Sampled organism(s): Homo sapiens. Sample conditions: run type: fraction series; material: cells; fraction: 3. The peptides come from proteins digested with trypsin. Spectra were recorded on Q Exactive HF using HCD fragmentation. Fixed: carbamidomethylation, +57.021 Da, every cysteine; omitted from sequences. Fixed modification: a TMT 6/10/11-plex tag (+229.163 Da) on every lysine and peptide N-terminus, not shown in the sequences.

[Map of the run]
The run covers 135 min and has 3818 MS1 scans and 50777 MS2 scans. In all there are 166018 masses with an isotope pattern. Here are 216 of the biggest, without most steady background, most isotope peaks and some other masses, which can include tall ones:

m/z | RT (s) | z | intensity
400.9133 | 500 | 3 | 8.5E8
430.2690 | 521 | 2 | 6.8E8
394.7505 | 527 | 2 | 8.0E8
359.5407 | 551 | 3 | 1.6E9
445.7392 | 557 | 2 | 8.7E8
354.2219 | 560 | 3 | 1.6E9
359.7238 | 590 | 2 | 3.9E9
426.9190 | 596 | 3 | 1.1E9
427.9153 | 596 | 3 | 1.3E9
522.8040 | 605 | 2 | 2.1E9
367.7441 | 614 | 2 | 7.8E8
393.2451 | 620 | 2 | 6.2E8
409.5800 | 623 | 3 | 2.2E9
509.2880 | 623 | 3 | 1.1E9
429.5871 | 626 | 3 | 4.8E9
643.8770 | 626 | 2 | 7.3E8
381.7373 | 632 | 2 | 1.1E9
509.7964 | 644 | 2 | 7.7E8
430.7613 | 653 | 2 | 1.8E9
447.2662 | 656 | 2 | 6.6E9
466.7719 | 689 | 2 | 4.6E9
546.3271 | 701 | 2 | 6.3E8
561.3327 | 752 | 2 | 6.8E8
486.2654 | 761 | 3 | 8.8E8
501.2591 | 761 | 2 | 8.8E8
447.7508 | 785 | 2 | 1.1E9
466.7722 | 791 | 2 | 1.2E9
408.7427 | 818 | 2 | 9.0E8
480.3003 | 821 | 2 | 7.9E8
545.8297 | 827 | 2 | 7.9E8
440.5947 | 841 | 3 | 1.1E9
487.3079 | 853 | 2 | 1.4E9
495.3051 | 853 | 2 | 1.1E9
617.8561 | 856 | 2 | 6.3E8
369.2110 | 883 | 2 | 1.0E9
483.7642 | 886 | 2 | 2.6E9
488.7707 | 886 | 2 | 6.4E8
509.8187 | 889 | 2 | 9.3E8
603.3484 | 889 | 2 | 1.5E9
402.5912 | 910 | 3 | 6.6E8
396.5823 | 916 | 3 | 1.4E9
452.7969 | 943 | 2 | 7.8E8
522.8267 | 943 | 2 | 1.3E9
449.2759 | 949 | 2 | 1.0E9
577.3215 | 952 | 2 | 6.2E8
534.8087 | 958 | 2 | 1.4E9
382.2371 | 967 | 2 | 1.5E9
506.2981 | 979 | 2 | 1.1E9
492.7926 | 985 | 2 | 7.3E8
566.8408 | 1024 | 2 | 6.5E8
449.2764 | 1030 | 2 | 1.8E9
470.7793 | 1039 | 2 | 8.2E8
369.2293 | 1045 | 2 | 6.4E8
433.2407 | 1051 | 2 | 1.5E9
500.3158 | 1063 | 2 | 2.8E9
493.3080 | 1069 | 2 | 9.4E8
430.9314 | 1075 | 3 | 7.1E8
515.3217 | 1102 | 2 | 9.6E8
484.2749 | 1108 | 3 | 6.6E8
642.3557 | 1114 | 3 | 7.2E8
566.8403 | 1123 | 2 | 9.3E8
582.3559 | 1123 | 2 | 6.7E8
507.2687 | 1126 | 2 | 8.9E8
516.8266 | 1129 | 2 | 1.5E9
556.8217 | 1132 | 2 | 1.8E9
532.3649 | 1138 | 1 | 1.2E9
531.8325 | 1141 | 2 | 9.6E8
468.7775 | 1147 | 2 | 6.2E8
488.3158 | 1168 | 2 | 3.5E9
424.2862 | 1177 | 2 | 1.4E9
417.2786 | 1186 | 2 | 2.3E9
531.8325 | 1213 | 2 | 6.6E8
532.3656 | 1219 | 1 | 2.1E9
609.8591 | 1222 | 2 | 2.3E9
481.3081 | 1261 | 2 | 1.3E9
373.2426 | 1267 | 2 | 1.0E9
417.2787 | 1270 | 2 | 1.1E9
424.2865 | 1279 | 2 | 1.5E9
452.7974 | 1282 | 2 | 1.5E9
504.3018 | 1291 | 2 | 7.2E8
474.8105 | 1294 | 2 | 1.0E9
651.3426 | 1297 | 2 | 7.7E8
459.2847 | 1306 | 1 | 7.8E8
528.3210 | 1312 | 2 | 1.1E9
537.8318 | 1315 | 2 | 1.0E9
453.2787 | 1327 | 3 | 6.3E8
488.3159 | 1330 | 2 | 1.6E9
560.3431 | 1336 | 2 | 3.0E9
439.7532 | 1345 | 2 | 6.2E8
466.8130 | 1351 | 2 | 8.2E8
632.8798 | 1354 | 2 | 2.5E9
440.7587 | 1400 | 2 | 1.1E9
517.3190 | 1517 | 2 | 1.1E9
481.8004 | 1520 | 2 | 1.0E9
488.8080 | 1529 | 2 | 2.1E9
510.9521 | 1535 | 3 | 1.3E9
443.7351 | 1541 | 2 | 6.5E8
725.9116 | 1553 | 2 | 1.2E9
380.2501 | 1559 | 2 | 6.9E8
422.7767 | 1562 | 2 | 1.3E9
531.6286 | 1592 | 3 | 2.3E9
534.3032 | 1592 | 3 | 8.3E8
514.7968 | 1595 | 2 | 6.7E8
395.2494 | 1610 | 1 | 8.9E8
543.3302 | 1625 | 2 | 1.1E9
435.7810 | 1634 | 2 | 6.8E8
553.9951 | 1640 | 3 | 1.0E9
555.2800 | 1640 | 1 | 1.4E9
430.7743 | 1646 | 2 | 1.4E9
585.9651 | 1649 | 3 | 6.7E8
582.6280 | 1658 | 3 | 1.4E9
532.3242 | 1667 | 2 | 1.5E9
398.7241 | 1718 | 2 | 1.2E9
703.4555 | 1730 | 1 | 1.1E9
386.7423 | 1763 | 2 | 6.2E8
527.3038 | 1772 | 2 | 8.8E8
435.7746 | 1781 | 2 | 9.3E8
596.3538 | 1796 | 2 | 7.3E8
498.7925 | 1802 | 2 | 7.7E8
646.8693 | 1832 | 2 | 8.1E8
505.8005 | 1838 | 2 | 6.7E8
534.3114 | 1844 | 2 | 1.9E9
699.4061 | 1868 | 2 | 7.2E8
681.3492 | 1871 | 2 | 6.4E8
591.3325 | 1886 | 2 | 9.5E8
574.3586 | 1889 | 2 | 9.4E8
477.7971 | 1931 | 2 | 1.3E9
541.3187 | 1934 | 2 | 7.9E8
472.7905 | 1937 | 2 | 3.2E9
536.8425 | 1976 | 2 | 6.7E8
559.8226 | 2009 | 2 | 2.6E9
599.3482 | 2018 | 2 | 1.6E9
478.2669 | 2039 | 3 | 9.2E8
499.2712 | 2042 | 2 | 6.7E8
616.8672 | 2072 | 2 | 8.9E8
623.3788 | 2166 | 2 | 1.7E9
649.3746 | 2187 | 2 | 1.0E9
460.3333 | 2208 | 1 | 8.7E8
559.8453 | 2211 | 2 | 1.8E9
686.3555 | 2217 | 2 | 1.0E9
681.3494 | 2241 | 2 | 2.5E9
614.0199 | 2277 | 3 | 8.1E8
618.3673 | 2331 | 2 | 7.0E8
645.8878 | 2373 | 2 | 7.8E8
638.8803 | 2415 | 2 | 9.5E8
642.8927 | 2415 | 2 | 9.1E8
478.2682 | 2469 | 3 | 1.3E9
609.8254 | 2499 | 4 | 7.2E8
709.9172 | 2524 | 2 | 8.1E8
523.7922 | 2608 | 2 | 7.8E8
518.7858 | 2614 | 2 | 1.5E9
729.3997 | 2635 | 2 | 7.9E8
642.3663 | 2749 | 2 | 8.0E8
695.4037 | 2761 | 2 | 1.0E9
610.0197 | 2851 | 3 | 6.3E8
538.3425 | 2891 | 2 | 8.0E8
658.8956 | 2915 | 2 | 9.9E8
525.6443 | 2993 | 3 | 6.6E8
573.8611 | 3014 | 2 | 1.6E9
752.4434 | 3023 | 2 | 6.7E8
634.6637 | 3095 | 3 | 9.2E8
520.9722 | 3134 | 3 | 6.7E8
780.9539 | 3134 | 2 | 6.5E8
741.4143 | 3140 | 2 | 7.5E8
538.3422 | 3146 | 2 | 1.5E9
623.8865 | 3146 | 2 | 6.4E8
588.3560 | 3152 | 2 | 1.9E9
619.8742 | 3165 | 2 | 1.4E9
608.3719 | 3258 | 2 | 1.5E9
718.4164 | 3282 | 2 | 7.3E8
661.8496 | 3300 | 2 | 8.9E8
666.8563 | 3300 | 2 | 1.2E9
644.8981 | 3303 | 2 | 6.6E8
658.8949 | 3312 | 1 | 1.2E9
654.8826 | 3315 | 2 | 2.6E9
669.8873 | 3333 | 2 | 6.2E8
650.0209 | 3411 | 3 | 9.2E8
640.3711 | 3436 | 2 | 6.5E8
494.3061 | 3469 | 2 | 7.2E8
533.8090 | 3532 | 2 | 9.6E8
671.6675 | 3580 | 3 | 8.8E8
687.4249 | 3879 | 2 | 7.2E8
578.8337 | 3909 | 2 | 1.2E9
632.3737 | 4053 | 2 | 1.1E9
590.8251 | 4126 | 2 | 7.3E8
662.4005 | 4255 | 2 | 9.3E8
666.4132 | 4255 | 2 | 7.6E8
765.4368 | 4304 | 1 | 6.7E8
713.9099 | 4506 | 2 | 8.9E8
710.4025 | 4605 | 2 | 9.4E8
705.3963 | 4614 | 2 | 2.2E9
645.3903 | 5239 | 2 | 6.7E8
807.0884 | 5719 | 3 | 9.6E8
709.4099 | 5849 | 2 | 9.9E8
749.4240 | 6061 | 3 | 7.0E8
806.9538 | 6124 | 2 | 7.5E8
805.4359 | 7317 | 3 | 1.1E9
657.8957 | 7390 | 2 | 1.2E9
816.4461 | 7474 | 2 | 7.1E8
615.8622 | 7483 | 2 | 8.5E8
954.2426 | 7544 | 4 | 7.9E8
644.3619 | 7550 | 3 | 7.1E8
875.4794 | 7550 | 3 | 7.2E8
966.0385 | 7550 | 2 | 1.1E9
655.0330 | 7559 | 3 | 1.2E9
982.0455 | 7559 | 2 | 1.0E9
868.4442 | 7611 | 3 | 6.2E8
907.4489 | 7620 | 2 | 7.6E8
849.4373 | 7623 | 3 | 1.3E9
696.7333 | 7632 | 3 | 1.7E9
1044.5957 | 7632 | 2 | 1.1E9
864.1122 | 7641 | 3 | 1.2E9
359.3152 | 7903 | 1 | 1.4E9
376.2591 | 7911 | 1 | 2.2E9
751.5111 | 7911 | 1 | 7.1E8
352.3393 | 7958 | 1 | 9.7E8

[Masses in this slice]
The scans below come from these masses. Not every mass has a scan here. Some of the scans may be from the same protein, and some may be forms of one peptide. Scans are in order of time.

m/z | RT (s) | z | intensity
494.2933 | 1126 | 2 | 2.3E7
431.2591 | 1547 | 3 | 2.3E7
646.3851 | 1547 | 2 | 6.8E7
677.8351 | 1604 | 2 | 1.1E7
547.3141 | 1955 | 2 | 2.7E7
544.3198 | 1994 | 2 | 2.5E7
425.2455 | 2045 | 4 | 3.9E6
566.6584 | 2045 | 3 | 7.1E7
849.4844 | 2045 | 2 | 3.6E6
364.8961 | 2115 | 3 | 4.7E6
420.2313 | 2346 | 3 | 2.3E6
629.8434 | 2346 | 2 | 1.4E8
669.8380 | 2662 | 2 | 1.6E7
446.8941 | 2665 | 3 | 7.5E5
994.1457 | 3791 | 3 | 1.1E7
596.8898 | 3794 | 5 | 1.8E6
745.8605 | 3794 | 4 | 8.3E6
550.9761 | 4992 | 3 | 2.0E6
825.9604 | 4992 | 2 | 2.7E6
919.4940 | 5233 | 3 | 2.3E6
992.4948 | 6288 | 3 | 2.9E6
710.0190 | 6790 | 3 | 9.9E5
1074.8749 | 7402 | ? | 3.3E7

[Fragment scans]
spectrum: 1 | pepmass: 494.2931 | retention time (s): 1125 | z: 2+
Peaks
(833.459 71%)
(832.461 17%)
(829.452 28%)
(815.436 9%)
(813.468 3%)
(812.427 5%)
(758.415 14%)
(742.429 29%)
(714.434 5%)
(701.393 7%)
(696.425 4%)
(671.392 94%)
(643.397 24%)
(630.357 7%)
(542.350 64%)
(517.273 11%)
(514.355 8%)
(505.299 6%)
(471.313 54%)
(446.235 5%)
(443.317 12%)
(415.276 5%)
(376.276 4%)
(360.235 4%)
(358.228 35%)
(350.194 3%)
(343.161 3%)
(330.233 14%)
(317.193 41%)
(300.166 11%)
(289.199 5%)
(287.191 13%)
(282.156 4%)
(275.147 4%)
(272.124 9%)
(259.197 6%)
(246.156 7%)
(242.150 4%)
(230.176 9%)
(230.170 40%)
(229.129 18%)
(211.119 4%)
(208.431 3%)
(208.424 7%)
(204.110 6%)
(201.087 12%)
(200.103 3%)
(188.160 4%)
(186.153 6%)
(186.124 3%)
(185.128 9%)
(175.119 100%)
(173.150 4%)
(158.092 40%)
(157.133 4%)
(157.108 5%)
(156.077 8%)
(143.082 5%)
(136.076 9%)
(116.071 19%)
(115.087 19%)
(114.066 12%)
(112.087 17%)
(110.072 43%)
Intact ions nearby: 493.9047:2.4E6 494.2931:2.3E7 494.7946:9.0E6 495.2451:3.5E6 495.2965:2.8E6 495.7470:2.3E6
Likeliest peptide: GALAEAAR
Match probability: 99%
Competing matches: n/a
Protein: Proline-rich AKT1 substrate 1 (AKT1S1, Q96B36)
Peak identities:
  112.087 R-NH3 immonium
  115.087 internal-AA-CO
  143.082 internal-AA
  157.108 y1-H2O
  157.133 internal-AL-CO
  158.092 y1-NH3
  175.119 y1
  185.128 internal-AL
  201.087 internal-AE
  229.129 y2-NH3
  230.170 whole tag
  246.156 y2
  259.197 a1
  272.124 internal-AEA
  287.191 b1
  300.166 y3-NH3
  317.193 y3
  330.233 a2
  343.161 internal-AEAA
  358.228 b2
  443.317 a3
  446.235 y4
  471.313 b3
  514.355 a4
  517.273 y5
  542.350 b4
  630.357 y6
  643.397 a5
  671.392 b5
  701.393 y7
  714.434 a6
  742.429 b6
  813.468 b7

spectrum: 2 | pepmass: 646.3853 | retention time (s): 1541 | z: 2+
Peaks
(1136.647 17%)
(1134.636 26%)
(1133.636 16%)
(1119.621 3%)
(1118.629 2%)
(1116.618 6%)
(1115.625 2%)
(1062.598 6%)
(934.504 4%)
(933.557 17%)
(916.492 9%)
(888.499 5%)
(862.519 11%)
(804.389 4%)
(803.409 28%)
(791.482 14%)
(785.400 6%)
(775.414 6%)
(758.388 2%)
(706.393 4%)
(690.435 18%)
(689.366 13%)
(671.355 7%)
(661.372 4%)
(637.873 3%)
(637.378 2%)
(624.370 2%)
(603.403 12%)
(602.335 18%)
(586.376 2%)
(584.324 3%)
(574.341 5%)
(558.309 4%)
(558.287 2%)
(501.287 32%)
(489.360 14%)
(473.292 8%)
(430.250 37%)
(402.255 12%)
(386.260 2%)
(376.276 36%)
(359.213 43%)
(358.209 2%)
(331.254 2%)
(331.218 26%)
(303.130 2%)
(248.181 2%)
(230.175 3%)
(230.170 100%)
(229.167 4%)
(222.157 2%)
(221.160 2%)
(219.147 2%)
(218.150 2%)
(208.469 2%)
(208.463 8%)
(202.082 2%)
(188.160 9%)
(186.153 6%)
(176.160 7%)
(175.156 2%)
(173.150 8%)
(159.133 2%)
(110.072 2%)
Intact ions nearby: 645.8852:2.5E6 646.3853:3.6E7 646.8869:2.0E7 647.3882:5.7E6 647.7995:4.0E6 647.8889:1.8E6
Likeliest peptide: EAATSNLK
Match probability: 99%
Competing matches: n/a
Protein: Serine/threonine-protein phosphatase 2A 65 kDa regulatory subunit A alpha isoform (PPP2R1A, P30153)
Peak identities:
  202.082 internal-SN
  230.170 whole tag
  303.130 internal-TSN
  331.218 a1
  359.213 b1
  376.276 y1
  402.255 a2
  430.250 b2
  473.292 a3
  489.360 y2
  501.287 b3
  574.341 a4
  584.324 b4-H2O
  586.376 y3-NH3
  602.335 b4
  603.403 y3
  637.378 parent-H2O++
  637.873 parent-NH3++
  661.372 a5
  671.355 b5-H2O
  689.366 b5
  690.435 y4
  775.414 a6
  785.400 b6-H2O
  791.482 y5
  803.409 b6
  862.519 y6
  888.499 a7
  916.492 b7
  933.557 y7

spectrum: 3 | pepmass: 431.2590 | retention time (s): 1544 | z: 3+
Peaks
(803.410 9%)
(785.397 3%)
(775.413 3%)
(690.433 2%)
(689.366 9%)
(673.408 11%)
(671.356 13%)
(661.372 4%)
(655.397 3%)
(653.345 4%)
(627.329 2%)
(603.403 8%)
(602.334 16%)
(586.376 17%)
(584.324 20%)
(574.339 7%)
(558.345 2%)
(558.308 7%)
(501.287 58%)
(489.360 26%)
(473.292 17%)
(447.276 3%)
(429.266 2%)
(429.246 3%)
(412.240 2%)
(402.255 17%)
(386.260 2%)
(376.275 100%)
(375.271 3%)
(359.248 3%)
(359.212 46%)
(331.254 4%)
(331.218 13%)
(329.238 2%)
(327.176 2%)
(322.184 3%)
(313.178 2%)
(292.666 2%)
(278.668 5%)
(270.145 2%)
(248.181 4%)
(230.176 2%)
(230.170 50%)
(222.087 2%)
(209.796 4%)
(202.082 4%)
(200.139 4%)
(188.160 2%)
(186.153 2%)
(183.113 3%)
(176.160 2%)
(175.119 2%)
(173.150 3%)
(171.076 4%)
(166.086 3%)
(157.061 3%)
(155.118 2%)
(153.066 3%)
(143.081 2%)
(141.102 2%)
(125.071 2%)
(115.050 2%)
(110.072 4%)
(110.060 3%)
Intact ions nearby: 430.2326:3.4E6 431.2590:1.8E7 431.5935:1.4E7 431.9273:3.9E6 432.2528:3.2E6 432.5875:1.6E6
The same neutral mass as scan 2, at another charge and at about the same time. Recurring here: that scan's b3, b4, b5, b6, y1, y2, y3 and y4.
Likeliest peptide: EAATSNLK
Match probability: 99%
Competing matches: n/a
Protein: Serine/threonine-protein phosphatase 2A 65 kDa regulatory subunit A alpha isoform (PPP2R1A, P30153)
Peak identities:
  143.081 internal-AA
  202.082 internal-SN
  230.170 whole tag
  331.218 a1
  359.212 b1
  359.248 y1-NH3
  376.275 y1
  402.255 a2
  412.240 b2-H2O
  473.292 a3
  489.360 y2
  501.287 b3
  574.339 a4
  584.324 b4-H2O
  586.376 y3-NH3
  602.334 b4
  603.403 y3
  661.372 a5
  671.356 b5-H2O
  673.408 y4-NH3
  689.366 b5
  690.433 y4
  775.413 a6
  785.397 b6-H2O
  803.410 b6

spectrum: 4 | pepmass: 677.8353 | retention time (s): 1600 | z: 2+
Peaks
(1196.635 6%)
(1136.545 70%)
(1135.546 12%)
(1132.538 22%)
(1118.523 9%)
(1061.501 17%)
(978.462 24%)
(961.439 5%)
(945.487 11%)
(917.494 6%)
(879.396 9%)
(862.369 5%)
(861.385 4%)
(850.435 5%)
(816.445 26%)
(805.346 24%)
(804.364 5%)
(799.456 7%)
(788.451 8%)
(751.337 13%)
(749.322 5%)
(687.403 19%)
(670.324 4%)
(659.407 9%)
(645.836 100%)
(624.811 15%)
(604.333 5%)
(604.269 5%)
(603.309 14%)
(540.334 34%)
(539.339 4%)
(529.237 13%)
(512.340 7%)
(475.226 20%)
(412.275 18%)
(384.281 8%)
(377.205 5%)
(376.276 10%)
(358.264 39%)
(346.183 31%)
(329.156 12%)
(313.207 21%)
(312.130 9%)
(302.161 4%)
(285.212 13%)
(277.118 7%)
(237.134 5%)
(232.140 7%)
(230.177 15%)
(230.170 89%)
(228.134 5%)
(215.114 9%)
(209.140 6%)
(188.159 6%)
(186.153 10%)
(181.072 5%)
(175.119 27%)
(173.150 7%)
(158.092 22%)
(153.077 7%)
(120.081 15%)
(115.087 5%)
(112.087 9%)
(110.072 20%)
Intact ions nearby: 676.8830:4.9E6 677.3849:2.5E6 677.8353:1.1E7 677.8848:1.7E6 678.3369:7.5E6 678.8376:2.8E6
Likeliest peptide: M[+15.9949]VQFEENGR
Match probability: 99%
Competing matches: n/a
Protein: T-complex protein 1 subunit gamma (CCT3, P49368)
Peak identities:
  112.087 R-NH3 immonium
  120.081 F immonium
  158.092 y1-NH3
  175.119 y1
  215.114 y2-NH3
  230.170 whole tag
  232.140 y2
  329.156 y3-NH3
  346.183 y3
  377.205 b1
  412.275 b2-CH4SO
  475.226 y4
  540.334 b3-CH4SO
  604.269 y5
  604.333 b3
  645.836 parent-CH4SO++
  687.403 b4-CH4SO
  751.337 y6
  816.445 b5-CH4SO
  861.385 y7-H2O
  862.369 y7-NH3
  879.396 y7
  945.487 b6-CH4SO
  961.439 y8-NH3
  978.462 y8

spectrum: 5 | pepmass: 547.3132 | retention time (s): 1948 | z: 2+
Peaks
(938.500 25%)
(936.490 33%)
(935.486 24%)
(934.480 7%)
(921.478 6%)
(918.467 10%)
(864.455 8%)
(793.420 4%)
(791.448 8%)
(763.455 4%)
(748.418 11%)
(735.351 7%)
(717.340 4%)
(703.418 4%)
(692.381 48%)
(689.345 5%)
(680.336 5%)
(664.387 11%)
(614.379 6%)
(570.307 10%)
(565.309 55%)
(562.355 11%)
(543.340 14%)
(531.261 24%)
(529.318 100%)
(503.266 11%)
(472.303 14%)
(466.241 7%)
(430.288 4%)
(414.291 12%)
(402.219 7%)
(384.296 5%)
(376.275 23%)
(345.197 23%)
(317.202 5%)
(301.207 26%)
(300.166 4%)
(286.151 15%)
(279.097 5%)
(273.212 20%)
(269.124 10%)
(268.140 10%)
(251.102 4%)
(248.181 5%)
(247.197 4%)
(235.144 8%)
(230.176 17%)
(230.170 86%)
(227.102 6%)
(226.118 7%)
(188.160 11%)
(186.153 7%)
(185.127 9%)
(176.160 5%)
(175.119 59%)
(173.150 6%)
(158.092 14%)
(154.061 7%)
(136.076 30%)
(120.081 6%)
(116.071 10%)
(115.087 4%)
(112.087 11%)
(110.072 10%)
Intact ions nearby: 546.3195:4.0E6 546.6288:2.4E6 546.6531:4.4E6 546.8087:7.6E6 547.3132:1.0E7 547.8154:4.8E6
Likeliest peptide: AIDYVQR
Match probability: 99%
Competing matches: n/a
Protein: Tetraspanin-3 (TSPAN3, O60637)
Peak identities:
  112.087 R-NH3 immonium
  136.076 Y immonium
  158.092 y1-NH3
  175.119 y1
  230.170 whole tag
  251.102 internal-DY-CO
  273.212 a1
  279.097 internal-DY
  286.151 y2-NH3
  301.207 b1
  414.291 b2
  529.318 b3
  565.309 y4
  664.387 a4
  680.336 y5
  692.381 b4
  763.455 a5
  791.448 b5
  793.420 y6

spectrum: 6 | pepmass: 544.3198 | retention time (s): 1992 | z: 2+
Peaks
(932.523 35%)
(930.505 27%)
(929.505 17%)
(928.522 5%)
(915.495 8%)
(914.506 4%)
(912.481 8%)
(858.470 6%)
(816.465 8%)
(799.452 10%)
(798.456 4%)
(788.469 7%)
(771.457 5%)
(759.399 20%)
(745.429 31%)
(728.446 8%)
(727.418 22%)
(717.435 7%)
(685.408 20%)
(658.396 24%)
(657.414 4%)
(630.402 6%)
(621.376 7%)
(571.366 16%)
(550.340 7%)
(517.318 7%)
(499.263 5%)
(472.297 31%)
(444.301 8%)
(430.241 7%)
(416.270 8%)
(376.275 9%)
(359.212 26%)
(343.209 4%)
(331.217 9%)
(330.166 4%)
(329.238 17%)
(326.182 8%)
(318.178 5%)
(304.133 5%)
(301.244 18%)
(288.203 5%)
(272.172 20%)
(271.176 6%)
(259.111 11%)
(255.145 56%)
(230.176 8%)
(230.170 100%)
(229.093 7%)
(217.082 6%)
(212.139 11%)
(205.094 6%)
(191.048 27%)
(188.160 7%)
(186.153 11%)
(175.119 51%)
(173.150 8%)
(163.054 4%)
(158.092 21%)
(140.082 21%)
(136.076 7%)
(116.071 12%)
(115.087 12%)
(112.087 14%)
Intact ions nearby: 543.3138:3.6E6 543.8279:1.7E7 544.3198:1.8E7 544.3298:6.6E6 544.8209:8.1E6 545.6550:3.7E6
Likeliest peptide: VSELSAPR
Match probability: 95%
Competing matches: n/a
Protein: Mitochondrial carnitine/acylcarnitine carrier protein (SLC25A20, O43772)
Peak identities:
  112.087 R-NH3 immonium
  158.092 y1-NH3
  175.119 y1
  230.170 whole tag
  255.145 y2-NH3
  272.172 y2
  301.244 a1
  326.182 y3-NH3
  329.238 b1
  330.166 internal-SEL
  343.209 y3
  416.270 b2
  430.241 y4
  517.318 a3
  630.402 a4
  658.396 b4
  717.435 a5
  727.418 b5-H2O
  745.429 b5
  759.399 y7
  788.469 a6
  798.456 b6-H2O
  816.465 b6

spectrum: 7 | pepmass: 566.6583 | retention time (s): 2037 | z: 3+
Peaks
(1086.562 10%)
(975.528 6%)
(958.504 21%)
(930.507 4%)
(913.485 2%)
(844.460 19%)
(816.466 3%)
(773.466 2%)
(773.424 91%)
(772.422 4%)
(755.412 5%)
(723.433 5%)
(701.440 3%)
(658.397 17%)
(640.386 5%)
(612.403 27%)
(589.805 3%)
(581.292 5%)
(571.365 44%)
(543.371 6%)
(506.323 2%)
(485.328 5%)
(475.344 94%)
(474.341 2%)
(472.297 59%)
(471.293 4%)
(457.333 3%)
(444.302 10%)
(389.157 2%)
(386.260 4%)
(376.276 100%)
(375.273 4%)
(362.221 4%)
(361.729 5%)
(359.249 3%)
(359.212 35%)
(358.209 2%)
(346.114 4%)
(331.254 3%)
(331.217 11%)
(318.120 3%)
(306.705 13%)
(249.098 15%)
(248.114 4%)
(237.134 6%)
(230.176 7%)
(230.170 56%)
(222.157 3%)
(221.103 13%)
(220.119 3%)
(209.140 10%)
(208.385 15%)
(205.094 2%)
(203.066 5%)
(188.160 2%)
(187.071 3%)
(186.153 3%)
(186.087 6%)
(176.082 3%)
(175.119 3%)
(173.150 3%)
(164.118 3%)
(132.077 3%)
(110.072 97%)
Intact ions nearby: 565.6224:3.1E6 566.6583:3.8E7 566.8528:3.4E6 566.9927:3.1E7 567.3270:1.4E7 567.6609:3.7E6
Likeliest peptide: ELVSDANQHVK
Match probability: 99%
Competing matches: n/a
Protein: Serine/threonine-protein phosphatase 2A 65 kDa regulatory subunit A alpha isoform (PPP2R1A, P30153)
Peak identities:
  110.072 H immonium
  186.087 internal-AN
  187.071 internal-DA
  203.066 internal-SD
  209.140 internal-HV-CO
  230.170 whole tag
  237.134 internal-HV
  306.705 y3++
  331.217 a1
  359.212 b1
  359.249 y1-NH3
  362.221 y4-NH3++
  376.276 y1
  444.302 a2
  457.333 y2-H2O
  472.297 b2
  475.344 y2
  543.371 a3
  571.365 b3
  612.403 y3
  640.386 b4-H2O
  658.397 b4
  723.433 y4-NH3
  755.412 b5-H2O
  773.424 b5
  816.466 a6
  844.460 b6
  930.507 a7
  958.504 b7
  1086.562 b8

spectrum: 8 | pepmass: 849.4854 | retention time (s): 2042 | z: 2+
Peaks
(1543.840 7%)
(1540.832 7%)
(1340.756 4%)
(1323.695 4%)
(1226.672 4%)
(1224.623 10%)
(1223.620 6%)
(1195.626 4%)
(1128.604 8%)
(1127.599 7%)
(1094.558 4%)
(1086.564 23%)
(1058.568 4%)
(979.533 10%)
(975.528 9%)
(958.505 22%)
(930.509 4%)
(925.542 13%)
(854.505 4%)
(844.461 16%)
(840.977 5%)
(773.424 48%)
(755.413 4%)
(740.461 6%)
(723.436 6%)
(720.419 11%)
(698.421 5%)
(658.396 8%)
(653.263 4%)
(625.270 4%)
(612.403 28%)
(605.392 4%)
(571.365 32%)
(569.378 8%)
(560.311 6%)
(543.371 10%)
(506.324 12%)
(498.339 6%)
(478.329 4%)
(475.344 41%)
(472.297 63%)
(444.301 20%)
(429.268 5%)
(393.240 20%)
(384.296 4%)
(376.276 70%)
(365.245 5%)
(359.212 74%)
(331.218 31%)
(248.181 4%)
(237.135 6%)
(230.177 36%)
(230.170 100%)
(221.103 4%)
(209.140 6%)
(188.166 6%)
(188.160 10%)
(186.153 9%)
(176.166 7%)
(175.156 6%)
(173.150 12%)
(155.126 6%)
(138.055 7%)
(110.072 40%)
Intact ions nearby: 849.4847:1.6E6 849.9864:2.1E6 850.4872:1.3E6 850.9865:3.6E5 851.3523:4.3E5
Same neutral mass as scan 7, in a different charge state and at about the same time. Recurring here: scan 7's b4, b5, b6, b7, b8, y1, y2 and y3.
Likeliest peptide: ELVSDANQHVK
Match probability: 99%
Competing matches: n/a
Protein: Serine/threonine-protein phosphatase 2A 65 kDa regulatory subunit A alpha isoform (PPP2R1A, P30153)
Peak identities:
  110.072 H immonium
  209.140 internal-HV-CO
  230.170 whole tag
  237.135 internal-HV
  331.218 a1
  359.212 b1
  376.276 y1
  444.301 a2
  472.297 b2
  475.344 y2
  543.371 a3
  571.365 b3
  612.403 y3
  658.396 b4
  723.436 y4-NH3
  740.461 y4
  755.413 b5-H2O
  773.424 b5
  840.977 parent-NH3++
  844.461 b6
  854.505 y5
  925.542 y6
  930.509 a7
  958.505 b7
  1058.568 a8
  1086.564 b8
  1127.599 y8
  1128.604 y8 13C
  1195.626 a9
  1223.620 b9
  1226.672 y9

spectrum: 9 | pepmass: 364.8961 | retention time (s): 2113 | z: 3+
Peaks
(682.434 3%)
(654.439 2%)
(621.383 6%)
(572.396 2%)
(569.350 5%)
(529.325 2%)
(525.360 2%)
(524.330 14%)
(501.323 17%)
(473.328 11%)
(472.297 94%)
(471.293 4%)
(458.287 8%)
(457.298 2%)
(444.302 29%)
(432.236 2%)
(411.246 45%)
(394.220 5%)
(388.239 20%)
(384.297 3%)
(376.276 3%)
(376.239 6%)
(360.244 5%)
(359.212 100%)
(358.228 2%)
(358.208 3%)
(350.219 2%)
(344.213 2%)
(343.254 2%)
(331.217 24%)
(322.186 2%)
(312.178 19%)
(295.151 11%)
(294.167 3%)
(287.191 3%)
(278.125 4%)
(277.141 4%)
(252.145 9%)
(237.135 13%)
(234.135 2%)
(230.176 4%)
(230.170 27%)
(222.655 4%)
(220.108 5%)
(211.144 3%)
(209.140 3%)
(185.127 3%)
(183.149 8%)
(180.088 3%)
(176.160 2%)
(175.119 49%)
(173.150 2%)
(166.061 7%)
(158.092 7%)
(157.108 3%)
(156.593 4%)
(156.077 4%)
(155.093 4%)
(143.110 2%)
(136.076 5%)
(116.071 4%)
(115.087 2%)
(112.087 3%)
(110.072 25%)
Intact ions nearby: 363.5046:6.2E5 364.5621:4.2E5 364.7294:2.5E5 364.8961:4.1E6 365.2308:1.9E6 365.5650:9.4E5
Likeliest peptide: EIPIVHR
Match probability: 50%
Competing matches: ELPIVHR (confidence 50%)
Protein: Signal peptidase complex catalytic subunit SEC11A (SEC11A, P67812)
Peak identities (top candidate):
  110.072 H immonium
  112.087 R-NH3 immonium
  156.593 y2++
  157.108 y1-H2O
  158.092 y1-NH3
  175.119 y1
  183.149 internal-IP-CO
  209.140 internal-VH-CO
  211.144 internal-IP
  230.170 whole tag
  237.135 internal-VH
  294.167 y2-H2O
  295.151 y2-NH3
  312.178 y2
  331.217 a1
  350.219 internal-IVH
  359.212 b1
  394.220 y3-NH3
  411.246 y3
  444.302 a2
  472.297 b2
  524.330 y4
  569.350 b3
  621.383 y5
  654.439 a4
  682.434 b4

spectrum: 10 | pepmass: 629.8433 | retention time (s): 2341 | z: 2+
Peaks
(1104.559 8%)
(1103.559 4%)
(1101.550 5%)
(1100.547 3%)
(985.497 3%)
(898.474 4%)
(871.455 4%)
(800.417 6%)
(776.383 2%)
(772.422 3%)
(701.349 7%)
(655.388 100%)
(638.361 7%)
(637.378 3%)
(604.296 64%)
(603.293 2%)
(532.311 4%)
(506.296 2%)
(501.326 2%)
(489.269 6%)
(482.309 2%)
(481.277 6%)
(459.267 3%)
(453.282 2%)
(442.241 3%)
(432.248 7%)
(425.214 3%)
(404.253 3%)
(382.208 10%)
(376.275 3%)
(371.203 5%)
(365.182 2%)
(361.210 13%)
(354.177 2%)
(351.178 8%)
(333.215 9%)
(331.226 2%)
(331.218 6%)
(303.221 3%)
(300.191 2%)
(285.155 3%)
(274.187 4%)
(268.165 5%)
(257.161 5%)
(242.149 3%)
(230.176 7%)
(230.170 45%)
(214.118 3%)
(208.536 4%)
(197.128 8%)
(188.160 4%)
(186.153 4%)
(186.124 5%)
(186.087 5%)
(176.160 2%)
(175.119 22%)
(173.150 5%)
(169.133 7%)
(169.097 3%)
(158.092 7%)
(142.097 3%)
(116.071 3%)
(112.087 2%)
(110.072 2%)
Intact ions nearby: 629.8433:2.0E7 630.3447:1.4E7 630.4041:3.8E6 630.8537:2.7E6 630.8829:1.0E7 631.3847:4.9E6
Likeliest peptide: MAGDPVANVR
Match probability: 99%
Competing matches: n/a
Protein: Serine/threonine-protein phosphatase 2A 65 kDa regulatory subunit A alpha isoform (PPP2R1A, P30153)
Peak identities:
  112.087 R-NH3 immonium
  158.092 y1-NH3
  169.133 internal-PV-CO
  175.119 y1
  186.087 internal-AN
  186.124 internal-NV-CO
  197.128 internal-PV
  214.118 internal-NV
  230.170 whole tag
  257.161 y2-NH3
  268.165 internal-PVA
  274.187 y2
  285.155 internal-VAN
  333.215 a1
  361.210 b1
  371.203 y3-NH3
  382.208 internal-PVAN
  404.253 a2
  432.248 b2
  442.241 y4-NH3
  459.267 y4
  481.277 internal-PVANV
  489.269 b3
  604.296 b4
  638.361 y6-NH3
  655.388 y6
  701.349 b5
  772.422 a6
  800.417 b6
  871.455 b7
  898.474 y9
  985.497 b8

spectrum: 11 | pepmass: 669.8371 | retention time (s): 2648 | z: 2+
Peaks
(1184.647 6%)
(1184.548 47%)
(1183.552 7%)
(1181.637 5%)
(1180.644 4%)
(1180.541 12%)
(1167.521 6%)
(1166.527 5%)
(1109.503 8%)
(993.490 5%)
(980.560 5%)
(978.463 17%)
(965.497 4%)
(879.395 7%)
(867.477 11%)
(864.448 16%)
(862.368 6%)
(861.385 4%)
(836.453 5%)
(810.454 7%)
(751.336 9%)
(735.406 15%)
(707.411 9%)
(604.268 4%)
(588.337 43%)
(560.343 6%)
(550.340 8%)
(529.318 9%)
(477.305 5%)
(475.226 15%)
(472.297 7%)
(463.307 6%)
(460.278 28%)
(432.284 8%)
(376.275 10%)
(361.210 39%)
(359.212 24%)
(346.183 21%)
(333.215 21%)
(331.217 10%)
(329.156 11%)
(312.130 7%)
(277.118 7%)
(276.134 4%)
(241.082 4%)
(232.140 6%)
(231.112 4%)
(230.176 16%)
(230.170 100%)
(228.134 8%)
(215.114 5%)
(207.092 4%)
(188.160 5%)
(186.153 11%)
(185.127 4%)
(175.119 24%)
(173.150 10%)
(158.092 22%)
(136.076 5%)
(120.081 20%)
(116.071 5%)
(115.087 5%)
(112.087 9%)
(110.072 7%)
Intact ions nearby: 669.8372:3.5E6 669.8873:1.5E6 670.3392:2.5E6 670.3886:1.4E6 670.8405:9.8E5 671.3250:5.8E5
Relative to scan 4, this peptide measures about 16.00 Da lighter. Shared peaks include scan 4's y1, y2, y3, y4, y5, y6, y7 and y8. Shifted by that mass: scan 4's b1 to 361.210, b3 to 588.337.
Likeliest peptide: MVQFEENGR
Match probability: 99%
Competing matches: n/a
Protein: T-complex protein 1 subunit gamma (CCT3, P49368)
Peak identities:
  112.087 R-NH3 immonium
  120.081 F immonium
  158.092 y1-NH3
  175.119 y1
  215.114 y2-NH3
  228.134 internal-VQ
  230.170 whole tag
  232.140 y2
  276.134 internal-QF
  277.118 internal-FE
  329.156 y3-NH3
  333.215 a1
  346.183 y3
  361.210 b1
  432.284 a2
  460.278 b2
  475.226 y4
  560.343 a3
  588.337 b3
  604.268 y5
  707.411 a4
  735.406 b4
  751.336 y6
  836.453 a5
  861.385 y7-H2O
  862.368 y7-NH3
  864.448 b5
  879.395 y7
  965.497 a6
  978.463 y8
  993.490 b6

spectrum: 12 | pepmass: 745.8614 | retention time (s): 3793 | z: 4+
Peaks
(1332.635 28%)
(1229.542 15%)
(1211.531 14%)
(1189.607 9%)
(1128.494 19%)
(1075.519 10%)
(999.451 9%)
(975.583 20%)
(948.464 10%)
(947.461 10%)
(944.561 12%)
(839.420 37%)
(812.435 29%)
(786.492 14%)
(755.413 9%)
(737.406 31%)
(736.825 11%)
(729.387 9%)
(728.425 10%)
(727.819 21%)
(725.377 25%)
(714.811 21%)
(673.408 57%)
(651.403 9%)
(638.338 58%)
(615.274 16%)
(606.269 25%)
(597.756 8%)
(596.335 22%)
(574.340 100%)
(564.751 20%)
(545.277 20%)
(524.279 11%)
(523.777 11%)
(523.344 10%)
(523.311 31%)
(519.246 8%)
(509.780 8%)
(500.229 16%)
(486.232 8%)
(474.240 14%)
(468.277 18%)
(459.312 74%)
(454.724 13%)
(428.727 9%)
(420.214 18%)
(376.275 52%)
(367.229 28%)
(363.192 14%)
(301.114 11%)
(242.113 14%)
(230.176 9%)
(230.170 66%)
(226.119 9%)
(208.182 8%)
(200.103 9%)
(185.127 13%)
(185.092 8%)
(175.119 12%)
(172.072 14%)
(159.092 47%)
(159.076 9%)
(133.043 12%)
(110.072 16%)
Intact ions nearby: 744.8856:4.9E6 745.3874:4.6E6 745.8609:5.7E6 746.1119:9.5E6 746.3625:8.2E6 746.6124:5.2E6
Likeliest peptide: HTQENCETWGVNGETGTLVDM[+15.9949]K
Match probability: 99%
Competing matches: n/a
Protein: T-complex protein 1 subunit gamma (CCT3, P49368)
Peak identities:
  110.072 H immonium
  133.043 C(cam) immonium
  159.076 internal-TG
  159.092 W immonium
  172.072 internal-NG
  230.170 whole tag
  301.114 internal-NGE
  363.192 b4++
  367.229 b1
  376.275 y1
  420.214 b5++
  459.312 y2-CH4SO
  468.277 b2
  500.229 b6++
  523.311 y2
  564.751 b7++
  574.340 y3-CH4SO
  596.335 b3
  606.269 b8-H2O++
  615.274 b8++
  638.338 y3
  673.408 y4-CH4SO
  725.377 b4
  727.819 b10-H2O++
  736.825 b10++
  737.406 y4
  786.492 y5-CH4SO
  839.420 b5
  944.561 y7-CH4SO
  999.451 b6
  1128.494 b7
  1211.531 b8-H2O
  1229.542 b8

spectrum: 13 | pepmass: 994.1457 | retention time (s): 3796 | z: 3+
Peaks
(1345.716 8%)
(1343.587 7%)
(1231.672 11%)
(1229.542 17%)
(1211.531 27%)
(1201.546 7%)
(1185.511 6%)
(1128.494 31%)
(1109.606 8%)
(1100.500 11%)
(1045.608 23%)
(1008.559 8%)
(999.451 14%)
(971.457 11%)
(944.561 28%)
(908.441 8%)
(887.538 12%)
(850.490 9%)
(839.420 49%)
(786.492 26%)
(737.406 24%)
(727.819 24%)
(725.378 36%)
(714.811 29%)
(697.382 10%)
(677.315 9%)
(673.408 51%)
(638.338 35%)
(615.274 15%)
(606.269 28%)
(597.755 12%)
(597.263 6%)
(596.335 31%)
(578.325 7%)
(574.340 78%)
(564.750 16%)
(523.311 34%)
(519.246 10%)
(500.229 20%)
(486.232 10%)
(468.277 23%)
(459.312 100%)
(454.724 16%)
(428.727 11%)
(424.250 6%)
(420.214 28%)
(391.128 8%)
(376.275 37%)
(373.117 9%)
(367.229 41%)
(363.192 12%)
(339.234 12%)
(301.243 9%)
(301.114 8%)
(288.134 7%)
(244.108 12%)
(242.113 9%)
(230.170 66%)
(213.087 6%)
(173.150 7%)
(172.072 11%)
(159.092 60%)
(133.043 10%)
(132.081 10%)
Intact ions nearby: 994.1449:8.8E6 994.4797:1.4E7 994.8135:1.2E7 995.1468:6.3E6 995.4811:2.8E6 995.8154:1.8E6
The same neutral mass as scan 12, at another charge and at about the same time. Shared peaks include scan 12's b7, b7++, b8, b8++, y1, y2, y3 and y4.
Likeliest peptide: HTQENCETWGVNGETGTLVDM[+15.9949]K
Match probability: 99%
Competing matches: n/a
Protein: T-complex protein 1 subunit gamma (CCT3, P49368)
Peak identities:
  133.043 C(cam) immonium
  159.092 W immonium
  172.072 internal-NG
  230.170 whole tag
  244.108 internal-WG
  288.134 internal-TW
  301.114 internal-NGE
  339.234 a1
  363.192 b4++
  367.229 b1
  373.117 internal-CET-H2O
  376.275 y1
  391.128 internal-CET
  420.214 b5++
  459.312 y2-CH4SO
  468.277 b2
  500.229 b6++
  523.311 y2
  564.750 b7++
  574.340 y3-CH4SO
  578.325 b3-H2O
  596.335 b3
  606.269 b8-H2O++
  615.274 b8++
  638.338 y3
  673.408 y4-CH4SO
  697.382 a4
  725.378 b4
  727.819 b10-H2O++
  737.406 y4
  786.492 y5-CH4SO
  839.420 b5
  850.490 y5
  887.538 y6-CH4SO
  944.561 y7-CH4SO
  971.457 a6
  999.451 b6
  1008.559 y7
  1045.608 y8-CH4SO
  1100.500 a7
  1109.606 y8
  1128.494 b7
  1201.546 a8
  1211.531 b8-H2O
  1229.542 b8
  1231.672 y10-CH4SO
  1345.716 y11-CH4SO

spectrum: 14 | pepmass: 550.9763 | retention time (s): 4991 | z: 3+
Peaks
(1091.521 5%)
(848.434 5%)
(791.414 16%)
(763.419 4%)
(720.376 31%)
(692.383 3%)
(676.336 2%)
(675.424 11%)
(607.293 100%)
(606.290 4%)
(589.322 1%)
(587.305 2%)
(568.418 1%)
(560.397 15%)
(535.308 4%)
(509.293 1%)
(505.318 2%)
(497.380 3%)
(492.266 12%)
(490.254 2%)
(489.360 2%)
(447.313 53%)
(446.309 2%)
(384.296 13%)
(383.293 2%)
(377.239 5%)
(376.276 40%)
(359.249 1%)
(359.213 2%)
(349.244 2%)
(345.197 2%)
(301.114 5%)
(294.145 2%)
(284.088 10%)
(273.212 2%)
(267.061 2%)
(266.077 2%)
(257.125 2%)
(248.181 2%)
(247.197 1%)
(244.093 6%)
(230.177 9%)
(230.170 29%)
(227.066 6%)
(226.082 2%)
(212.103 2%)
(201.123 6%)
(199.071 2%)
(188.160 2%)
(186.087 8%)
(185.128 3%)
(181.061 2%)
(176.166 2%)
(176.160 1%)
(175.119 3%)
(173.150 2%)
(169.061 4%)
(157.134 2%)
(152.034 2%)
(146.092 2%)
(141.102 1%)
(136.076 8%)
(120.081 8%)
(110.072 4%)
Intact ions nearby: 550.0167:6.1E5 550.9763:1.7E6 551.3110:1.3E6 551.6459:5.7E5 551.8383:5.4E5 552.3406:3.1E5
Likeliest peptide: FDDIAGQDLAK
Match probability: 99%
Competing matches: n/a
Protein: Spastin (SPAST, Q9UBP0)
Peak identities:
  120.081 F immonium
  157.134 internal-IA-CO
  185.128 internal-IA
  186.087 internal-GQ
  230.170 whole tag
  244.093 internal-QD
  257.125 internal-AGQ
  301.114 internal-GQD
  349.244 a1
  359.249 y1-NH3
  376.276 y1
  377.239 b1
  447.313 y2
  492.266 b2
  560.397 y3
  607.293 b3
  675.424 y4
  692.383 a4
  720.376 b4
  763.419 a5
  791.414 b5
  848.434 b6
  1091.521 b8

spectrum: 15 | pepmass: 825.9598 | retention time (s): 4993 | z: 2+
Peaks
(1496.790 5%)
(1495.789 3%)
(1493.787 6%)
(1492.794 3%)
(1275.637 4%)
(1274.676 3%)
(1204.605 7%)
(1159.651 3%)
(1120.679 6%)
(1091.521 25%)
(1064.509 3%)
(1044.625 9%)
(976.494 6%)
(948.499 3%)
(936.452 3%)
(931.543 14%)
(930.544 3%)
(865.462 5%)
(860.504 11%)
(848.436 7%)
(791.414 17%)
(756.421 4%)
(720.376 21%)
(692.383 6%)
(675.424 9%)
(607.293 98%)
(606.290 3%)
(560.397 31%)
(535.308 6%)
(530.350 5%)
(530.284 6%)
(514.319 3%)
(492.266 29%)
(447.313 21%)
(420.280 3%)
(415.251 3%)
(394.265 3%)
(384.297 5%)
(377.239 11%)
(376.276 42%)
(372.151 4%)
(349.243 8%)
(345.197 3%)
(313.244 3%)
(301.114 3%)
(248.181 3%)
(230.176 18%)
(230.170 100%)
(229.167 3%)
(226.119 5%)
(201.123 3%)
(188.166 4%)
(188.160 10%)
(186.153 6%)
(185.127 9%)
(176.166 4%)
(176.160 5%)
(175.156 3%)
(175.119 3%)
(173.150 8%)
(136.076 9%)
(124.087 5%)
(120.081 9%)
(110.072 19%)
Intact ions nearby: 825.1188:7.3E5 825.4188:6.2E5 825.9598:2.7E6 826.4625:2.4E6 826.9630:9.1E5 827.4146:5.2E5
The same neutral mass as scan 14, at another charge and at about the same time. Shared peaks include that scan's b4, b5, b6, b8, y1, y2, y3 and y4.
Likeliest peptide: FDDIAGQDLAK
Match probability: 99%
Competing matches: n/a
Protein: Spastin (SPAST, Q9UBP0)
Peak identities:
  120.081 F immonium
  185.127 internal-IA
  230.170 whole tag
  301.114 internal-GQD
  349.243 a1
  372.151 internal-AGQD
  376.276 y1
  377.239 b1
  447.313 y2
  492.266 b2
  560.397 y3
  607.293 b3
  675.424 y4
  692.383 a4
  720.376 b4
  791.414 b5
  848.436 b6
  860.504 y6
  931.543 y7
  948.499 a7
  976.494 b7
  1044.625 y8
  1091.521 b8
  1159.651 y9
  1204.605 b9
  1274.676 y10
  1275.637 b10

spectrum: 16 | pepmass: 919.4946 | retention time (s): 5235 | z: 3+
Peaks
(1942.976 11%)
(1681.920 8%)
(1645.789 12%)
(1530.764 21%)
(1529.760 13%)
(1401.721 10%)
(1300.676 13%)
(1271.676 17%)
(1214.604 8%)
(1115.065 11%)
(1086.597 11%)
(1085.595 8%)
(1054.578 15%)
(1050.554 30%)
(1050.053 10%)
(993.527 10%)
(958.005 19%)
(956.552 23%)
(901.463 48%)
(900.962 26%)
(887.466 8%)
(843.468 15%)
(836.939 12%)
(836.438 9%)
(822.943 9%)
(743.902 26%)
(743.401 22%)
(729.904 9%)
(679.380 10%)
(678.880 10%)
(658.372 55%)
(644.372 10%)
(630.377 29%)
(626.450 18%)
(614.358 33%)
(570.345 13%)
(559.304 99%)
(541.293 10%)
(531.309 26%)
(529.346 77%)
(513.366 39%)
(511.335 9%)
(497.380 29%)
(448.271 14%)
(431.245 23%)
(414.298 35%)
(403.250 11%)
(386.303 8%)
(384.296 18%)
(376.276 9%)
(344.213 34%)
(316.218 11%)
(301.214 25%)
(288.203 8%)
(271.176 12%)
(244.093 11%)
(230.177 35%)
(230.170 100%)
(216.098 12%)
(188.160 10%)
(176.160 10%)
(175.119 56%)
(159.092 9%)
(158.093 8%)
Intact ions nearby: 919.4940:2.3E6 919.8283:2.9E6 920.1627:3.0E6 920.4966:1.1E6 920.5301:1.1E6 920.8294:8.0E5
Likeliest peptide: NSQVPKDEEWELAQDQLIR
Match probability: 99%
Competing matches: n/a
Protein: Polypeptide N-acetylgalactosaminyltransferase 6 (GALNT6, Q8NCL4)
Peak identities:
  158.093 y1-NH3
  159.092 W immonium
  175.119 y1
  216.098 internal-SQ
  230.170 whole tag
  244.093 internal-QD
  271.176 y2-NH3
  288.203 y2
  316.218 a1
  344.213 b1
  403.250 a2
  431.245 b2
  511.335 y4-H2O
  529.346 y4
  531.309 a3
  541.293 b3-H2O
  559.304 b3
  570.345 internal-PKD
  614.358 b7++
  630.377 a4
  644.372 y5
  658.372 b4
  678.880 b8++
  679.380 b8++ 13C
  743.401 b9++
  743.902 b9++ 13C
  836.438 b10++
  836.939 b10++ 13C
  843.468 y7
  900.962 b11++
  901.463 b11++ 13C
  956.552 y8
  1050.053 y15++
  1085.595 y9
  1086.597 y9 13C
  1271.676 y10
  1529.760 y12
  1530.764 y12 13C

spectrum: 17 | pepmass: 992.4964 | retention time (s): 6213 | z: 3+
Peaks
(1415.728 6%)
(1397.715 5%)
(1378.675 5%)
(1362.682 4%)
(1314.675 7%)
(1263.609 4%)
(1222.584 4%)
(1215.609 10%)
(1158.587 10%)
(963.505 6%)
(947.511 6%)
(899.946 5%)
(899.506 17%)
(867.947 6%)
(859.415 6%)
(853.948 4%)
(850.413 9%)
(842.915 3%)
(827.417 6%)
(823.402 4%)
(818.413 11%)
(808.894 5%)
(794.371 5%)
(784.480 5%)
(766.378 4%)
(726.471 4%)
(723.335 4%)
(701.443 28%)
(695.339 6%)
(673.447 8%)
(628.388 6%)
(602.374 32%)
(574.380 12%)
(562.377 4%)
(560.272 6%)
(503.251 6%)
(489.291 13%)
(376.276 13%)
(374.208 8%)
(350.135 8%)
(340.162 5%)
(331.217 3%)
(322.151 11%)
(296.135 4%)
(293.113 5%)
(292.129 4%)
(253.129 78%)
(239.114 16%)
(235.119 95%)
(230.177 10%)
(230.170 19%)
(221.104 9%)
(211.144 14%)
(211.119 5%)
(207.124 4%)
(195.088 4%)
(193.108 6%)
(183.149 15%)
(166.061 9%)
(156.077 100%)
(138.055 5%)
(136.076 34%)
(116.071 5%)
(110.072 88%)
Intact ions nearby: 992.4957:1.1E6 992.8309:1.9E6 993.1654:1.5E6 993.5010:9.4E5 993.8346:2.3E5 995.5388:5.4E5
Likeliest peptide: none found

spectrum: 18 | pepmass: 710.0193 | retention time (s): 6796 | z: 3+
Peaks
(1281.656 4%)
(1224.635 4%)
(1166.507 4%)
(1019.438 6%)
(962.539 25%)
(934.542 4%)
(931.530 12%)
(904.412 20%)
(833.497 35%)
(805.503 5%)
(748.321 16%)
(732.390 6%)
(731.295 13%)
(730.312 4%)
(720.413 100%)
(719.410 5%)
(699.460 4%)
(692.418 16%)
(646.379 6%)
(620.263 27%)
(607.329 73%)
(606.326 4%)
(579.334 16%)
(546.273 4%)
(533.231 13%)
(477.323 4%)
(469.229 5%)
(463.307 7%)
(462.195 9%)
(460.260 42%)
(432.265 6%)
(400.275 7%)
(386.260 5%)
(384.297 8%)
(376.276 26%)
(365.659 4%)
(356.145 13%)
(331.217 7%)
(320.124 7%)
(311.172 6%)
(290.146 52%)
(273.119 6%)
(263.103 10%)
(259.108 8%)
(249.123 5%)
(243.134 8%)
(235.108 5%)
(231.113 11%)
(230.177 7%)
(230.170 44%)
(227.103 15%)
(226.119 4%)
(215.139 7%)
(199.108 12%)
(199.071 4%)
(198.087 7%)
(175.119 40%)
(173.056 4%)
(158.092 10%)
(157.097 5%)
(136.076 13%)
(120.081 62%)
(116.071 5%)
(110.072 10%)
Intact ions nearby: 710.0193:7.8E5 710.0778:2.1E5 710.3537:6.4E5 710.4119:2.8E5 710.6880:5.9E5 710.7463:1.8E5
Likeliest peptide: TEFLIEFDGVQSAGDDR
Match probability: 99%
Competing matches: n/a
Protein: Spastin (SPAST, Q9UBP0)
Peak identities:
  120.081 F immonium
  157.097 internal-GV
  158.092 y1-NH3
  173.056 internal-DG
  175.119 y1
  215.139 internal-IE-CO
  230.170 whole tag
  235.108 internal-FD-CO
  243.134 internal-IE
  263.103 internal-FD
  273.119 y2-NH3
  290.146 y2
  320.124 internal-FDG
  331.217 b1
  365.659 y7-H2O++
  432.265 a2
  460.260 b2
  462.195 y4
  533.231 y5
  579.334 a3
  607.329 b3
  620.263 y6
  692.418 a4
  720.413 b4
  730.312 y7-H2O
  731.295 y7-NH3
  748.321 y7
  805.503 a5
  833.497 b5
  904.412 y9
  934.542 a6
  962.539 b6
  1019.438 y10
  1166.507 y11
  1224.635 b8
  1281.656 b9

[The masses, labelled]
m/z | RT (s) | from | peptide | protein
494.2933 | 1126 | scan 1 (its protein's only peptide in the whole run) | GALAEAAR | AKT1S1 (rests on one peptide)
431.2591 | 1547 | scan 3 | EAATSNLK | PPP2R1A
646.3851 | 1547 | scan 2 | EAATSNLK | PPP2R1A
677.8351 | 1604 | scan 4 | M[+15.9949]VQFEENGR | CCT3
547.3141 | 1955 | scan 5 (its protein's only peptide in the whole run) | AIDYVQR | TSPAN3 (rests on one peptide)
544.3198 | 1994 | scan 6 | VSELSAPR | SLC25A20
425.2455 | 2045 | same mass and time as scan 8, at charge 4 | ELVSDANQHVK | PPP2R1A
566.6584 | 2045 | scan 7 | ELVSDANQHVK | PPP2R1A
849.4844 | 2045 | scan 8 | ELVSDANQHVK | PPP2R1A
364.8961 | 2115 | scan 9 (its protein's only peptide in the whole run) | EIPIVHR (I or L uncertain) | SEC11A (rests on one peptide)
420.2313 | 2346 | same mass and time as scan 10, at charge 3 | MAGDPVANVR | PPP2R1A
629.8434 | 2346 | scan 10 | MAGDPVANVR | PPP2R1A
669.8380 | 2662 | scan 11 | MVQFEENGR | CCT3
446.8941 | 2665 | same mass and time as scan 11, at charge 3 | MVQFEENGR | CCT3
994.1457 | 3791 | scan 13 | HTQENCETWGVNGETGTLVDM[+15.9949]K | CCT3
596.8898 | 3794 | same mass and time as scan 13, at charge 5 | HTQENCETWGVNGETGTLVDM[+15.9949]K | CCT3
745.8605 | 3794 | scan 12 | HTQENCETWGVNGETGTLVDM[+15.9949]K | CCT3
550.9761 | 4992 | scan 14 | FDDIAGQDLAK | SPAST
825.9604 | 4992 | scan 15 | FDDIAGQDLAK | SPAST
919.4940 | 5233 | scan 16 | NSQVPKDEEWELAQDQLIR | GALNT6
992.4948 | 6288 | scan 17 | unknown | -
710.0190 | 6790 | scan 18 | TEFLIEFDGVQSAGDDR | SPAST
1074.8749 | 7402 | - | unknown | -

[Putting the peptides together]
- Scans 2, 3, 7, 8 and 10: 3 peptides of Serine/threonine-protein phosphatase 2A 65 kDa regulatory subunit A alpha isoform (PPP2R1A, P30153). These scans cover residues 332-342, 460-467 and 528-537 of its 589 residues.
- Scans 4, 11, 12 and 13: 2 peptides of T-complex protein 1 subunit gamma (CCT3, P49368). These scans cover residues 182-190 and 470-491 of its 545 residues.
- Scans 14, 15 and 18: 2 peptides of Spastin (SPAST, Q9UBP0). These scans cover residues 341-351 and 463-479 of its 616 residues.